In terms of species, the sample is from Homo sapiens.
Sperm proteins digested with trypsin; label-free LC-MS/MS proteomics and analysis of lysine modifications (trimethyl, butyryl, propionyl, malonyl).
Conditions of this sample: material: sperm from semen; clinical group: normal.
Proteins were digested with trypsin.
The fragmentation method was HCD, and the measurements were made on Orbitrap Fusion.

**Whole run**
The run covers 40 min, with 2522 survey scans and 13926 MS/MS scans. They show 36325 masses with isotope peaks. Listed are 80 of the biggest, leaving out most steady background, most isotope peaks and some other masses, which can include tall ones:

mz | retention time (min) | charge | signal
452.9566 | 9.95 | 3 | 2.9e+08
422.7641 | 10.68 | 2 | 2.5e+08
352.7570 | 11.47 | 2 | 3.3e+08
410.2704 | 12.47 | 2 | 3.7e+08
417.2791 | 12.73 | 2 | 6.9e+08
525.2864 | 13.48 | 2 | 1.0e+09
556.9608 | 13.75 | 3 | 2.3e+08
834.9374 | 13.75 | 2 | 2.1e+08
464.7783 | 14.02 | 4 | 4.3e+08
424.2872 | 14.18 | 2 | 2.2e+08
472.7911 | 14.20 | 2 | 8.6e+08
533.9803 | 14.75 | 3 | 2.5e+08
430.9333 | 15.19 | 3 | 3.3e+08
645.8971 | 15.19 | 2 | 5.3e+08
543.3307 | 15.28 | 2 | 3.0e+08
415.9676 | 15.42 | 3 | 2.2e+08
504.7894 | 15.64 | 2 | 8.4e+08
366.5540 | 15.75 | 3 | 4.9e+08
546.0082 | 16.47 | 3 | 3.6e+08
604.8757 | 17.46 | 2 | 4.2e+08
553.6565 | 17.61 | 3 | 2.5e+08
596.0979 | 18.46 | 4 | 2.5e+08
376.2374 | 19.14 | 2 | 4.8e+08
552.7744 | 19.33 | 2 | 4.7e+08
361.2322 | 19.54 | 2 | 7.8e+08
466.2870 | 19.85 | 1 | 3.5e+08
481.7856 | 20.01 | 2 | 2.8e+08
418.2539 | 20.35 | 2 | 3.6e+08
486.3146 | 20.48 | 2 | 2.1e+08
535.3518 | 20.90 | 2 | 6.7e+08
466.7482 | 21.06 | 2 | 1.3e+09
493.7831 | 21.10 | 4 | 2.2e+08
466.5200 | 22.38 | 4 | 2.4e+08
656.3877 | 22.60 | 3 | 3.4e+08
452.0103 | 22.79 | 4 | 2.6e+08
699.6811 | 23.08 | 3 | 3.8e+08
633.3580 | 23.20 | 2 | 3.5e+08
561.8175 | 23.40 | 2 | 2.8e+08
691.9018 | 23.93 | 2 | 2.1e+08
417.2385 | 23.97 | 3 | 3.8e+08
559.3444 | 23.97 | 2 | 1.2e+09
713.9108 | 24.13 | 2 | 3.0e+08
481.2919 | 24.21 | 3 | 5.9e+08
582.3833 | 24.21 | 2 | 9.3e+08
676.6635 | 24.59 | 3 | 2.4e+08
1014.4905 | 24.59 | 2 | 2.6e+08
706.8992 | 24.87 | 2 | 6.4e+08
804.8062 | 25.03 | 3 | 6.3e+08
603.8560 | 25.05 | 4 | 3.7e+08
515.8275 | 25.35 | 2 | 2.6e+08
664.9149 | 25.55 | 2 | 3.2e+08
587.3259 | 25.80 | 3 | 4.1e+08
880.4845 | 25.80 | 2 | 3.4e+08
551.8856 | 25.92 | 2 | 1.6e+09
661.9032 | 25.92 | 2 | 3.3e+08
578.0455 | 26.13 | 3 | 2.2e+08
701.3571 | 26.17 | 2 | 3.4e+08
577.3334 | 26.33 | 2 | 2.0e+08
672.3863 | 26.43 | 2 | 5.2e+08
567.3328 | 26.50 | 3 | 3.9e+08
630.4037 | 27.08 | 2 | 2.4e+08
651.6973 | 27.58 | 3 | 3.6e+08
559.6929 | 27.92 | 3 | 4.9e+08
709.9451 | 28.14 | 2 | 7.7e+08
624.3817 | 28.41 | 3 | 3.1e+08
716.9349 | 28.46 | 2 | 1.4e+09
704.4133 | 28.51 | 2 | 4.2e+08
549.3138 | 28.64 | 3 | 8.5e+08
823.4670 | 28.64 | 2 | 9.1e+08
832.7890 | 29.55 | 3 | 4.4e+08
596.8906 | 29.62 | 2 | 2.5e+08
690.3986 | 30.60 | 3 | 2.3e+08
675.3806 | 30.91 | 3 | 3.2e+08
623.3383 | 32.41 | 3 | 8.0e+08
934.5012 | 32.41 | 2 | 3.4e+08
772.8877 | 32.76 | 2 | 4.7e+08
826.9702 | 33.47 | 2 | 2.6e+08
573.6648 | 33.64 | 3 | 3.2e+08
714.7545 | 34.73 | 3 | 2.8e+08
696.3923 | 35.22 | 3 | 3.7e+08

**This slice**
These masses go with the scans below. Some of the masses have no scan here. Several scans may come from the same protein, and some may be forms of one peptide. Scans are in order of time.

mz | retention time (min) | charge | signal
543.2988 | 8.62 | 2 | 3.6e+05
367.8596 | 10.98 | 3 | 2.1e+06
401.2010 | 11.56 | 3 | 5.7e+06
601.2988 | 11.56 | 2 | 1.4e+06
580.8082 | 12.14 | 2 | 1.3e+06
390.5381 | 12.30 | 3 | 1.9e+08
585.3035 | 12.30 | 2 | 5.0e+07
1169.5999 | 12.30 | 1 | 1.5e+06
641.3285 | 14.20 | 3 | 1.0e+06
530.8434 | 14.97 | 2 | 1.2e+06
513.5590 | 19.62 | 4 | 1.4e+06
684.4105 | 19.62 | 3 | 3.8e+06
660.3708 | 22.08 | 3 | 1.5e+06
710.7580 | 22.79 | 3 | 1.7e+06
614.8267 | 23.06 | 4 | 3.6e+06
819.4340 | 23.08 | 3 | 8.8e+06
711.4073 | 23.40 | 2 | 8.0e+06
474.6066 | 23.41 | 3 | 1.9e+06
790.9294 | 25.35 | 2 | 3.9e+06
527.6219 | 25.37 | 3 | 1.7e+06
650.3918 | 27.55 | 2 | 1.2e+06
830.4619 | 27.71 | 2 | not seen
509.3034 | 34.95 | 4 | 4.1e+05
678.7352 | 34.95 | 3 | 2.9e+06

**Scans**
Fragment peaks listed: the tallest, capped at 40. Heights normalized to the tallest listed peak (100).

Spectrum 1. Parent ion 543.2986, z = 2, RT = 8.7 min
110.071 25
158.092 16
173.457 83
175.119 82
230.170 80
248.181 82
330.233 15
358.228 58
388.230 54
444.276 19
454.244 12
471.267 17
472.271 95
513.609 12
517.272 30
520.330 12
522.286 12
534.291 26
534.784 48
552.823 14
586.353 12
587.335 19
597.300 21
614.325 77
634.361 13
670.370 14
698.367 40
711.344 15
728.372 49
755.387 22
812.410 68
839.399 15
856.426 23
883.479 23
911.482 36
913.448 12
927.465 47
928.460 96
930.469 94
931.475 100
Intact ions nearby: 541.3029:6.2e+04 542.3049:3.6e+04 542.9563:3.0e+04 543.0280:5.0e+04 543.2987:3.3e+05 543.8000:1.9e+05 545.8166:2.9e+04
Fragment ions:
y1: 175.119
y4: 388.230
y5: 517.272
y6: 614.325
y7: 728.372
b1: 358.228
b2: 472.271
b4: 698.367
b5: 755.387
b6: 812.410
b7: 911.482
y1-NH3: 158.092
y6-NH3: 597.300
y7-NH3: 711.344
a1: 330.233
a2: 444.276
a4: 670.370
a7: 883.479
p-H2O 2+: 534.291
p-NH3 2+: 534.784
whole tag: 230.170
Proposed sequence: [TMT6plex]-QNPQ[Deamidated]GGVR [99%]
Protein: Acrosin (ACR, P10323)

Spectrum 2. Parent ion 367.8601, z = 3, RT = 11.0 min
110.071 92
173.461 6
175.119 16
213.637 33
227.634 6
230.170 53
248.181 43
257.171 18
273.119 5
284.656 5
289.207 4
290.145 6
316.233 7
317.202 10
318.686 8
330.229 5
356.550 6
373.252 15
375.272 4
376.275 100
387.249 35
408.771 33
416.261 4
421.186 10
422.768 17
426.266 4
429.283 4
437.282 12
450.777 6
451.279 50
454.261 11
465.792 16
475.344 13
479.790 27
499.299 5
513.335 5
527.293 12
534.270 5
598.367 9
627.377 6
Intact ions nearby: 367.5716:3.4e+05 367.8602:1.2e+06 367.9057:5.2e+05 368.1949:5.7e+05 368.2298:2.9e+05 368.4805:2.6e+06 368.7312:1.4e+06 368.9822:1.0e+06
Fragment ions:
y1: 175.119
y2: 290.145
y3: 421.186
y4: 534.270
b1: 317.202
b2: 454.261
b2 2+: 227.634
b3 2+: 284.656
y2-NH3: 273.119
a1: 289.207
a2: 426.266
imm. H: 110.071
whole tag: 230.170
Proposed sequence: [TMT6plex]-SHNLMDR [99%]
Protein: Zinc finger CCCH-type antiviral protein 1 (ZC3HAV1, Q7Z2W4)

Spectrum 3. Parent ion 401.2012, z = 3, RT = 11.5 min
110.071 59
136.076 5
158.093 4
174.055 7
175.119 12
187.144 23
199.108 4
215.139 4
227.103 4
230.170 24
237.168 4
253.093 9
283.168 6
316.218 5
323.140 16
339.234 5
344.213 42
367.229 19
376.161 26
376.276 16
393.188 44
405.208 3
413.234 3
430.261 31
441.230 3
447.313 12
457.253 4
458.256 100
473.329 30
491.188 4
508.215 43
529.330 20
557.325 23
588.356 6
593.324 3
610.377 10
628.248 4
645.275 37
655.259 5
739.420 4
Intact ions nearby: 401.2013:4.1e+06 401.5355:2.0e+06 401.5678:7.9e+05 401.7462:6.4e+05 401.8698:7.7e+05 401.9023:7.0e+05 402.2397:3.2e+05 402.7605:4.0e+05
Fragment ions:
y1: 175.119
y2: 393.188
y3: 508.215
y4: 645.275
y4 2+: 323.140
b1: 344.213
b2: 458.256
b3: 557.325
b5 2+: 405.208
y1-NH3: 158.093
y2-NH3: 376.161
y3-NH3: 491.188
y4-NH3: 628.248
b2-NH3: 441.230
a1: 316.218
a2: 430.261
a3: 529.330
int. HD: 253.093
imm. H: 110.071
whole tag: 230.170
Proposed sequence: [TMT6plex]-NNVHDW[Dioxidation]R [90%]
Protein: Acrosin (ACR, P10323)

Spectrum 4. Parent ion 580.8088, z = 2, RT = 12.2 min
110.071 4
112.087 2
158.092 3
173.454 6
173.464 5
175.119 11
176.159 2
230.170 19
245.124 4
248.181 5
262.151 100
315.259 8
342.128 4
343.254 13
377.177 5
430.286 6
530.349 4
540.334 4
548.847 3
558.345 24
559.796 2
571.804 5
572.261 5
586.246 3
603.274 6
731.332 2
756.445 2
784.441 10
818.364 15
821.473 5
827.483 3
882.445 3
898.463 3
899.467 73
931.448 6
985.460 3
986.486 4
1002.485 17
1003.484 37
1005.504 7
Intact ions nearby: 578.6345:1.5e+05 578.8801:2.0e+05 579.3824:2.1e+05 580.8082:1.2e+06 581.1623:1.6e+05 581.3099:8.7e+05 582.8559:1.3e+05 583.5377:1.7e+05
Fragment ions:
y1: 175.119
y2: 262.151
y3: 377.177
y5: 603.274
y6: 731.332
y7: 818.364
b1: 343.254
b2: 430.286
b3: 558.345
b5: 784.441
b6: 899.467
y1-NH3: 158.092
y2-NH3: 245.124
y5-NH3: 586.246
b3-H2O: 540.334
b6-NH3: 882.445
a1: 315.259
a3: 530.349
a5: 756.445
p-H2O 2+: 571.804
int. PED: 342.128
imm. R-NH3: 112.087
whole tag: 230.170
Proposed sequence: [TMT6plex]-ISQPEDSR [99%]
Protein: SUZ RNA-binding domain-containing (SZRD1, Q7Z422)

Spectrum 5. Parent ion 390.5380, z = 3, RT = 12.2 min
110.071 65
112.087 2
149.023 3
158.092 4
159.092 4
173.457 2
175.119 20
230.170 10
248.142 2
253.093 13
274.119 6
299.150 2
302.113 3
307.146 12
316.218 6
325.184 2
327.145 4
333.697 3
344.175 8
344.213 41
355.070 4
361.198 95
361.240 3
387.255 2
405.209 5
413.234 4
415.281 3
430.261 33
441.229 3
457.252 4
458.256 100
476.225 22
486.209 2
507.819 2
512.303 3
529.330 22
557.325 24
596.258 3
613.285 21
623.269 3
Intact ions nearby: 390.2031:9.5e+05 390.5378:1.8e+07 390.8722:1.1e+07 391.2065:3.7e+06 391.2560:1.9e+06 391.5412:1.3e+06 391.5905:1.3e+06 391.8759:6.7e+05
Relative to scan 3, the neutral mass is about 31.99 Da lighter. Shared peaks include scan 3's b1, b2, b3, b5 2+ and y1. Shifted by that mass, divided by the ion's charge: that scan's y2 to 361.198, y3 to 476.225, y4 to 613.285, y4 2+ to 307.146.
Fragment ions:
y1: 175.119
y2: 361.198
y3: 476.225
y4: 613.285
y4 2+: 307.146
b1: 344.213
b2: 458.256
b3: 557.325
b5 2+: 405.209
y1-NH3: 158.092
y2-NH3: 344.175
y4-NH3: 596.258
b2-NH3: 441.229
a1: 316.218
a2: 430.261
a3: 529.330
int. HD: 253.093
int. DW-CO: 274.119
int. DW: 302.113
imm. H: 110.071
imm. R-NH3: 112.087
imm. W: 159.092
whole tag: 230.170
Proposed sequence: [TMT6plex]-NNVHDWR [99%]
Protein: Acrosin (ACR, P10323)

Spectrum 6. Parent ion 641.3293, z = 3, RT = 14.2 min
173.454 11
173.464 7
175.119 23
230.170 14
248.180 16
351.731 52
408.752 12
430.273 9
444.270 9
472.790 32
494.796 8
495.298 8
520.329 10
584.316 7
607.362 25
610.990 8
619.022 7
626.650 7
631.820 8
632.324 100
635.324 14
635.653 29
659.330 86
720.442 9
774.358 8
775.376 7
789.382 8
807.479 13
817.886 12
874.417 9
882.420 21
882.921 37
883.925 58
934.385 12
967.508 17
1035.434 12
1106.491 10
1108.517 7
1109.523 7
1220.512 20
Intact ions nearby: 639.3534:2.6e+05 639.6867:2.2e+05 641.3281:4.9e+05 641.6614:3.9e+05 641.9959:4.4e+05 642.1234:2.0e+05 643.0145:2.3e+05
Fragment ions:
y1: 175.119
y6: 659.330
y7: 774.358
y8: 934.385
y9: 1035.434
y11: 1220.512
b2 2+: 351.731
b3 2+: 408.752
b4 2+: 444.270
b5 2+: 494.796
b7 2+: 632.324
b10 2+: 789.382
b11 2+: 817.886
p-H2O 3+: 635.324
p-NH3 3+: 635.653
whole tag: 230.170
b5 2+ isotope: 495.298
Proposed sequence: [TMT6plex]-K[TMT6plex]DNATC[Carbamidomethyl]DGPC[Carbamidomethyl]GLR [99%]
Protein: Acrosin (ACR, P10323)

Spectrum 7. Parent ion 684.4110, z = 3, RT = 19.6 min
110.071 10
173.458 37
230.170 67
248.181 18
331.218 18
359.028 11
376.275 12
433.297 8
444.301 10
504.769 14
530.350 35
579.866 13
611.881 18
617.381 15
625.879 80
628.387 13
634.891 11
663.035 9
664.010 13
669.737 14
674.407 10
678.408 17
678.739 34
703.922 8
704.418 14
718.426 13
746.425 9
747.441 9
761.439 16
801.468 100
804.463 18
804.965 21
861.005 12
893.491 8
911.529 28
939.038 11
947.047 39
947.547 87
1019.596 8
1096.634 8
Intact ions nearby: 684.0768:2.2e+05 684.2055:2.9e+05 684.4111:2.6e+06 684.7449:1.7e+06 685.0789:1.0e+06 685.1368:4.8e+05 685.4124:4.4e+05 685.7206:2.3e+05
Fragment ions:
y1: 376.275
y2: 433.297
y3: 530.350
y4: 617.381
y5: 704.418
y6: 801.468
y7 2+: 579.866
y9 2+: 703.922
y11 2+: 804.463
y12 2+: 861.005
b1: 331.218
b2: 444.301
b5: 746.425
b6: 893.491
b7 2+: 625.879
b8 2+: 674.407
b10 2+: 761.439
a5: 718.426
p-H2O 3+: 678.408
p-NH3 3+: 678.739
whole tag: 230.170
y11 2+ isotope: 804.965
Proposed sequence: [TMT6plex]-TISNTFK[TMT6plex]PSSPGK[TMT6plex] [99%]
Protein: Cilia-and flagella-associated protein 96 (CFAP96, A7E2U8)

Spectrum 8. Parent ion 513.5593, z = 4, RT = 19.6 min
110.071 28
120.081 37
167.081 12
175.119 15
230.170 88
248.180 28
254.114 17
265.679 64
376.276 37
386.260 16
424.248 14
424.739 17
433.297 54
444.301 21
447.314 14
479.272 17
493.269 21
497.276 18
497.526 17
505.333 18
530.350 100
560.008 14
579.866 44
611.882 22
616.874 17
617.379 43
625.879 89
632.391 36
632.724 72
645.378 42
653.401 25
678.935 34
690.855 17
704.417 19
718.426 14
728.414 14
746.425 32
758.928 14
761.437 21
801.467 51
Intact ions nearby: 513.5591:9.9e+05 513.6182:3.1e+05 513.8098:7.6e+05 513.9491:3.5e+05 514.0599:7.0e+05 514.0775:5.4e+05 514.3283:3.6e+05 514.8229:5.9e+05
The same neutral mass as scan 7, at another charge and at about the same time. Recurring here: scan 7's b10 2+, y1, y2, y3, y4, y5, y6 and y7 2+.
Fragment ions:
y1: 376.276
y2: 433.297
y3: 530.350
y3 2+: 265.679
y4: 617.379
y5: 704.417
y6: 801.467
y7 2+: 579.866
y8 2+: 653.401
b2: 444.301
b4: 645.378
b5: 746.425
b7 2+: 625.879
b10 2+: 761.437
b5-H2O: 728.414
b7-H2O 2+: 616.874
a5: 718.426
int. FK[TMT6plex]: 505.333
imm. F: 120.081
whole tag: 230.170
Proposed sequence: [TMT6plex]-TISNTFK[TMT6plex]PSSPGK[TMT6plex] [99%]
Protein: Cilia-and flagella-associated protein 96 (CFAP96, A7E2U8)

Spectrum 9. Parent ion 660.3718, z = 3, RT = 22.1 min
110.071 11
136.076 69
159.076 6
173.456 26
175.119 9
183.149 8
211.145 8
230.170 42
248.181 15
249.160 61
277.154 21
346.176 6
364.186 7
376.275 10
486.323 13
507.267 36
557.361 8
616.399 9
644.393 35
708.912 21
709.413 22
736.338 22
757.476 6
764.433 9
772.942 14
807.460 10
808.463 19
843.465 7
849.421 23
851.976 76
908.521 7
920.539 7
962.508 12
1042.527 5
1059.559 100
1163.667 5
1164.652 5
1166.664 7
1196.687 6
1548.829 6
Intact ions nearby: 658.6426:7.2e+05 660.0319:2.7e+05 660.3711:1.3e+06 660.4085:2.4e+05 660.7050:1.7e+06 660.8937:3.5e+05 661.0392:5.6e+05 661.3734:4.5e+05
Fragment ions:
y1: 175.119
y4: 507.267
y6: 736.338
y7: 849.421
y8: 962.508
y9: 1059.559
y10 2+: 708.912
y11 2+: 772.942
y12 2+: 808.463
y13 2+: 851.976
y14 2+: 908.521
b2: 277.154
b3: 364.186
b6: 920.539
y9-NH3: 1042.527
y11-NH3 2+: 764.433
y13-NH3 2+: 843.465
b3-H2O: 346.176
a2: 249.160
int. SA: 159.076
int. PL-CO: 183.149
int. PL: 211.145
int. QK[TMT6plex]: 486.323
int. AQK[TMT6plex]: 557.361
int. SAQK[TMT6plex]: 644.393
imm. Y: 136.076
whole tag: 230.170
y10 2+ isotope: 709.413
Proposed sequence: YLSAQK[TMT6plex]PLLNDGQFR [99%]
Protein: Carnitine O-palmitoyltransferase 2, mitochondrial (CPT2, P23786)

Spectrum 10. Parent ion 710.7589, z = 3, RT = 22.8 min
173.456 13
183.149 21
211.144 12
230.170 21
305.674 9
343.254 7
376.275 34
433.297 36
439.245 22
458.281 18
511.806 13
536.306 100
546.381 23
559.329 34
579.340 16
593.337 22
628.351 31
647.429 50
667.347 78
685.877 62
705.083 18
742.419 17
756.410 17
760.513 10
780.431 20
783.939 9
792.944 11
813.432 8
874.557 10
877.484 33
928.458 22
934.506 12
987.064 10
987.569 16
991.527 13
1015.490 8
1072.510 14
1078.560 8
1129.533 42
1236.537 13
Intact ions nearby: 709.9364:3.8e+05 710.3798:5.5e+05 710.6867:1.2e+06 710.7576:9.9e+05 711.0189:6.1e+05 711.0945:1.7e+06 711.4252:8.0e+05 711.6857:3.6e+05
Fragment ions:
y1: 376.275
y2: 433.297
y3: 546.381
y4: 647.429
y5: 760.513
y6: 874.557
b6 2+: 511.806
b7 2+: 593.337
b9 2+: 685.877
b10 2+: 742.419
b11 2+: 792.944
b11-H2O 2+: 783.939
p-NH3 3+: 705.083
whole tag: 230.170
Proposed sequence: [TMT6plex]-K[TMT6plex]GTGYGYANITIGK[TMT6plex] [99%]
Protein: Cilia-and flagella-associated protein 96 (CFAP96, A7E2U8)

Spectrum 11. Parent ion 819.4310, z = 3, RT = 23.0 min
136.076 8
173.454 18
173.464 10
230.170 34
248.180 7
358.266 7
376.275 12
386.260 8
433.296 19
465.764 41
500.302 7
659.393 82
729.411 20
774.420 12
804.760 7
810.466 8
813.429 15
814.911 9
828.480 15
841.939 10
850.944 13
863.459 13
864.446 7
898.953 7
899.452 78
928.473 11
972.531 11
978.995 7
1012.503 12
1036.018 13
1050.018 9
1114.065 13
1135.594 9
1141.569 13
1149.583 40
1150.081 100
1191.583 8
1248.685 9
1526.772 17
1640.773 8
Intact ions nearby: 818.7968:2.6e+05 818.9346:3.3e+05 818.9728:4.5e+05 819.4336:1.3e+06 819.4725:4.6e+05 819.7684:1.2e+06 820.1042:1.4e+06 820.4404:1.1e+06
Fragment ions:
y1: 376.275
y2: 433.296
y4: 659.393
y5: 774.420
y6 2+: 465.764
y12 2+: 814.911
y13 2+: 864.446
y15 2+: 928.473
y16 2+: 978.995
y17 2+: 1036.018
b2: 386.260
b3: 500.302
b6: 729.411
b7: 828.480
b9: 972.531
b10: 1135.594
b11: 1248.685
b13: 1526.772
b14 2+: 841.939
b15 2+: 899.452
b17 2+: 1012.503
y8-NH3: 1191.583
b7-H2O: 810.466
a2: 358.266
p-H2O 3+: 813.429
imm. Y: 136.076
whole tag: 230.170
Proposed sequence: [TMT6plex]-GVNTGAVGSYIYDRDPEGK[TMT6plex] [99%]
Protein: Cysteine-rich protein 2 (CRIP2, P52943)

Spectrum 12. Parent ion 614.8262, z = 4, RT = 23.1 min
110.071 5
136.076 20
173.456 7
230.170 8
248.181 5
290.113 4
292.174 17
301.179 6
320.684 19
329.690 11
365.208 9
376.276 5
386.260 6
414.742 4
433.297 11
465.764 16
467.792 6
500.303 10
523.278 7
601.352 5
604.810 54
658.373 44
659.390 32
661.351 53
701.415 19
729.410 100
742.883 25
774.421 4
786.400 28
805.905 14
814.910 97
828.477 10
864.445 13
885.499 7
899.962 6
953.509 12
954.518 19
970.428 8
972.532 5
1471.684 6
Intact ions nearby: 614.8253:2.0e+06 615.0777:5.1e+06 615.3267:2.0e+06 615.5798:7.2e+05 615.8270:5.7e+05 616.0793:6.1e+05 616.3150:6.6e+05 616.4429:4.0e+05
Same neutral mass as scan 11, at another charge and at about the same time. Shared peaks include that scan's b9, y1, y2, y4, y5, y6 2+, y12 2+ and y13 2+.
Fragment ions:
y1: 376.276
y2: 433.297
y4: 659.390
y5: 774.421
y6 2+: 465.764
y7 2+: 523.278
y8 2+: 604.810
y9 2+: 661.351
y10 2+: 742.883
y11 2+: 786.400
y12 2+: 814.910
y13 2+: 864.445
y14 2+: 899.962
b2: 386.260
b3: 500.303
b4: 601.352
b5: 658.373
b6: 729.410
b7: 828.477
b8: 885.499
b9: 972.532
y12-H2O 2+: 805.905
b9-H2O: 954.518
a6: 701.415
imm. Y: 136.076
whole tag: 230.170
Proposed sequence: [TMT6plex]-GVNTGAVGSYIYDRDPEGK[TMT6plex] [99%]
Protein: Cysteine-rich protein 2 (CRIP2, P52943)

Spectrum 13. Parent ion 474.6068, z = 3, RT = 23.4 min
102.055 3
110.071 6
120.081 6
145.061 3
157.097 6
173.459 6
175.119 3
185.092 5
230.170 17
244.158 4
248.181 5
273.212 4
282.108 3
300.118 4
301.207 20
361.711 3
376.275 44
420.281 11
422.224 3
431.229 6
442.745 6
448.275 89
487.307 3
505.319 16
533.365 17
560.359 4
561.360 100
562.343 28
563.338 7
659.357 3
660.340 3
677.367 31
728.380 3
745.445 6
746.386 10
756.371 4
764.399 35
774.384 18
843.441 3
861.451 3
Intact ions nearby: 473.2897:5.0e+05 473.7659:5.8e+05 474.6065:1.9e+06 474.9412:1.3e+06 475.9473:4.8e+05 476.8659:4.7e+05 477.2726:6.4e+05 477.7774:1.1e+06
Fragment ions:
y1: 376.275
y2: 505.319
y3: 562.343
y4: 677.367
y5: 764.399
y6: 861.451
y6 2+: 431.229
b1: 301.207
b2: 448.275
b3: 561.360
b5: 745.445
y2-H2O: 487.307
y2-H2O 2+: 244.158
y4-H2O: 659.357
y4-NH3: 660.340
y5-H2O: 746.386
y6-H2O 2+: 422.224
b6-NH3: 843.441
a1: 273.212
a2: 420.281
a3: 533.365
int. PS-CO: 157.097
int. PS: 185.092
int. PSN[Deamidated]-H2O: 282.108
int. PSN[Deamidated]: 300.118
imm. E: 102.055
imm. F: 120.081
whole tag: 230.170
Proposed sequence: [TMT6plex]-AFLPSN[Deamidated]GEK[TMT6plex] [99%]
Protein: Cilia-and flagella-associated protein 96 (CFAP96, A7E2U8)

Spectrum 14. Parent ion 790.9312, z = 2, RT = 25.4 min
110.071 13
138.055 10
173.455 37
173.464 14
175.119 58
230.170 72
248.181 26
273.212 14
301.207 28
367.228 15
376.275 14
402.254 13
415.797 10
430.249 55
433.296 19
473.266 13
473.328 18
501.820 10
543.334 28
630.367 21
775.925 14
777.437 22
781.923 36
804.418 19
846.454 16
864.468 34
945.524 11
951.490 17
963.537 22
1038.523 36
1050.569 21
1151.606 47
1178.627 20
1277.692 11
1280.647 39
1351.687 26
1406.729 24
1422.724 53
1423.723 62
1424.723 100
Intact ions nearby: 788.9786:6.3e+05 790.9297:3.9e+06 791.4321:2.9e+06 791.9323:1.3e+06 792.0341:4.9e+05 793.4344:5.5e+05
Fragment ions:
y1: 175.119
y7: 804.418
y8: 951.490
y9: 1038.523
y10: 1151.606
y11: 1280.647
b1: 301.207
b2: 430.249
b3: 543.334
b4: 630.367
b5: 777.437
b6: 864.468
b7: 963.537
b8: 1050.569
b9: 1178.627
b10: 1277.692
b11: 1406.729
b6-H2O: 846.454
b7-H2O: 945.524
a1: 273.212
a2: 402.254
p-H2O 2+: 781.923
whole tag: 230.170
Proposed sequence: [TMT6plex]-AELSFSVSQVER [99%]
Protein: Histone H2A-Bbd type 1 (H2AB1, P0C5Y9) (or a close relative)

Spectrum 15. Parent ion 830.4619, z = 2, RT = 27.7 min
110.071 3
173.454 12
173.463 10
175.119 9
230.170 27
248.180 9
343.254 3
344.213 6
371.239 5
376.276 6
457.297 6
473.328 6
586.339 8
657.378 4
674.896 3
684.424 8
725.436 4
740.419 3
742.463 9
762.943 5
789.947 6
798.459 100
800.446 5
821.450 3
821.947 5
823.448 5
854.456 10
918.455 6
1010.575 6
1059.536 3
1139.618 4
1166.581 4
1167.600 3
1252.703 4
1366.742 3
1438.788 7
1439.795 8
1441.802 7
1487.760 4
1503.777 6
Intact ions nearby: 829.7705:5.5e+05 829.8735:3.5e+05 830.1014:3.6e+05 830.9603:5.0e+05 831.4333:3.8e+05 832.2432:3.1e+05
Fragment ions:
y1: 175.119
y6: 742.463
b1: 344.213
b2: 457.297
b3: 586.339
b4: 657.378
b6: 918.455
y6-NH3: 725.436
y9-CH4SO: 1010.575
y10-CH4SO: 1139.618
y11-CH4SO: 1252.703
b5-CH4SO: 740.419
b6-CH4SO: 854.456
p-CH4SO 2+: 798.459
p-H2O 2+: 821.450
p-NH3 2+: 821.947
whole tag: 230.170
Proposed sequence: [TMT6plex]-NLEAM[Oxidation]NPPLFLR [99%]
Protein: Ubiquitin conjugation factor E4 A (UBE4A, Q14139)

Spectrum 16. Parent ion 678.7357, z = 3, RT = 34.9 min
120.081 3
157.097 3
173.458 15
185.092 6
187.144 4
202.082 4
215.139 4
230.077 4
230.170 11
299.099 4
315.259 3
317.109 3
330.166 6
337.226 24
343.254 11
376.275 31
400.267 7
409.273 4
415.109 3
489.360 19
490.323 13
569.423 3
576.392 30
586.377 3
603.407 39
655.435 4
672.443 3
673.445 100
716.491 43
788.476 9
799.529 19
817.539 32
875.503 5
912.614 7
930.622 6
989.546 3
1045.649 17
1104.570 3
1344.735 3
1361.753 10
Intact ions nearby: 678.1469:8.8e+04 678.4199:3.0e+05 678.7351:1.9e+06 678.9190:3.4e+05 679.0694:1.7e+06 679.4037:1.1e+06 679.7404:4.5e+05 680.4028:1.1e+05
Fragment ions:
y1: 376.275
y2: 489.360
y3: 576.392
y4: 673.445
y4 2+: 337.226
y5: 788.476
y6: 875.503
y7: 989.546
y8: 1104.570
b1: 343.254
b2: 490.323
b3: 603.407
b4: 716.491
b5: 817.539
b6: 930.622
b7: 1045.649
b10: 1361.753
y4-H2O: 655.435
b5-H2O: 799.529
b6-H2O: 912.614
b10-NH3: 1344.735
a1: 315.259
int. PS-CO: 157.097
int. PS: 185.092
int. IT-CO: 187.144
int. NS: 202.082
int. IT: 215.139
int. DN: 230.077
int. DNS-H2O: 299.099
int. DNS: 317.109
int. TLD: 330.166
imm. F: 120.081
whole tag: 230.170
Proposed sequence: [TMT6plex]-IFLITLDNSDPSLK[TMT6plex] [99%]
Protein: Ubiquitin conjugation factor E4 A (UBE4A, Q14139)

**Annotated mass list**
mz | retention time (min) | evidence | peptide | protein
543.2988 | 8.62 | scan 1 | [TMT6plex]-QNPQ[Deamidated]GGVR | ACR
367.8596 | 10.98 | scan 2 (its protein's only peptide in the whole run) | [TMT6plex]-SHNLMDR | ZC3HAV1 (rests on one peptide)
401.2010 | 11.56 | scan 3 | [TMT6plex]-NNVHDW[Dioxidation]R | ACR
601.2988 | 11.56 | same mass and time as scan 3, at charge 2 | [TMT6plex]-NNVHDW[Dioxidation]R | ACR
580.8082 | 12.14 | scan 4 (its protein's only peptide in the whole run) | [TMT6plex]-ISQPEDSR | SZRD1 (rests on one peptide)
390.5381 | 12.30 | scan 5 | [TMT6plex]-NNVHDWR | ACR
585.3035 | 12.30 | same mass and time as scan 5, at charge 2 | [TMT6plex]-NNVHDWR | ACR
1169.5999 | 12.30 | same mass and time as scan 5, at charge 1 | [TMT6plex]-NNVHDWR | ACR
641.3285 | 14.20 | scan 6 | [TMT6plex]-K[TMT6plex]DNATC[Carbamidomethyl]DGPC[Carbamidomethyl]GLR | ACR
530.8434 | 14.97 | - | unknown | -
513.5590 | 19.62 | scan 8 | [TMT6plex]-TISNTFK[TMT6plex]PSSPGK[TMT6plex] | CFAP96
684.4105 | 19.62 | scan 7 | [TMT6plex]-TISNTFK[TMT6plex]PSSPGK[TMT6plex] | CFAP96
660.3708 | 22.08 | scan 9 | YLSAQK[TMT6plex]PLLNDGQFR | CPT2
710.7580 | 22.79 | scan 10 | [TMT6plex]-K[TMT6plex]GTGYGYANITIGK[TMT6plex] | CFAP96
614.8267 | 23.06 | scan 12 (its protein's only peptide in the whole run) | [TMT6plex]-GVNTGAVGSYIYDRDPEGK[TMT6plex] | CRIP2 (rests on one peptide)
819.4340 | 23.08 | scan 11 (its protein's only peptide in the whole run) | [TMT6plex]-GVNTGAVGSYIYDRDPEGK[TMT6plex] | CRIP2 (rests on one peptide)
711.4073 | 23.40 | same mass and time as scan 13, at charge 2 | [TMT6plex]-AFLPSN[Deamidated]GEK[TMT6plex] | CFAP96
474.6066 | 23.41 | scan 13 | [TMT6plex]-AFLPSN[Deamidated]GEK[TMT6plex] | CFAP96
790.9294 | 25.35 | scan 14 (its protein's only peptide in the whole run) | [TMT6plex]-AELSFSVSQVER | H2AB1 (or a close relative) (rests on one peptide)
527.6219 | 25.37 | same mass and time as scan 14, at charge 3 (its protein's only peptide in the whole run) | [TMT6plex]-AELSFSVSQVER | H2AB1 (or a close relative) (rests on one peptide)
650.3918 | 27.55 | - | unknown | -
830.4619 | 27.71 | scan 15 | [TMT6plex]-NLEAM[Oxidation]NPPLFLR | UBE4A
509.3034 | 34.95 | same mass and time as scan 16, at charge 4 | [TMT6plex]-IFLITLDNSDPSLK[TMT6plex] | UBE4A
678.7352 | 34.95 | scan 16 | [TMT6plex]-IFLITLDNSDPSLK[TMT6plex] | UBE4A

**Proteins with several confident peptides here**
- Scans 1, 3, 5 and 6: 3 peptides of Acrosin (ACR, P10323). These scans cover residues 20-32, 35-42 and 94-100 of its 421 residues.
- Scans 7, 8, 10 and 13: 3 peptides of Cilia-and flagella-associated protein 96 (CFAP96, A7E2U8). These scans cover residues 97-105, 148-161 and 225-237 of its 309 residues.
- Scans 15 and 16: 2 peptides of Ubiquitin conjugation factor E4 A (UBE4A, Q14139). These scans cover residues 91-104 and 775-786 of its 1066 residues.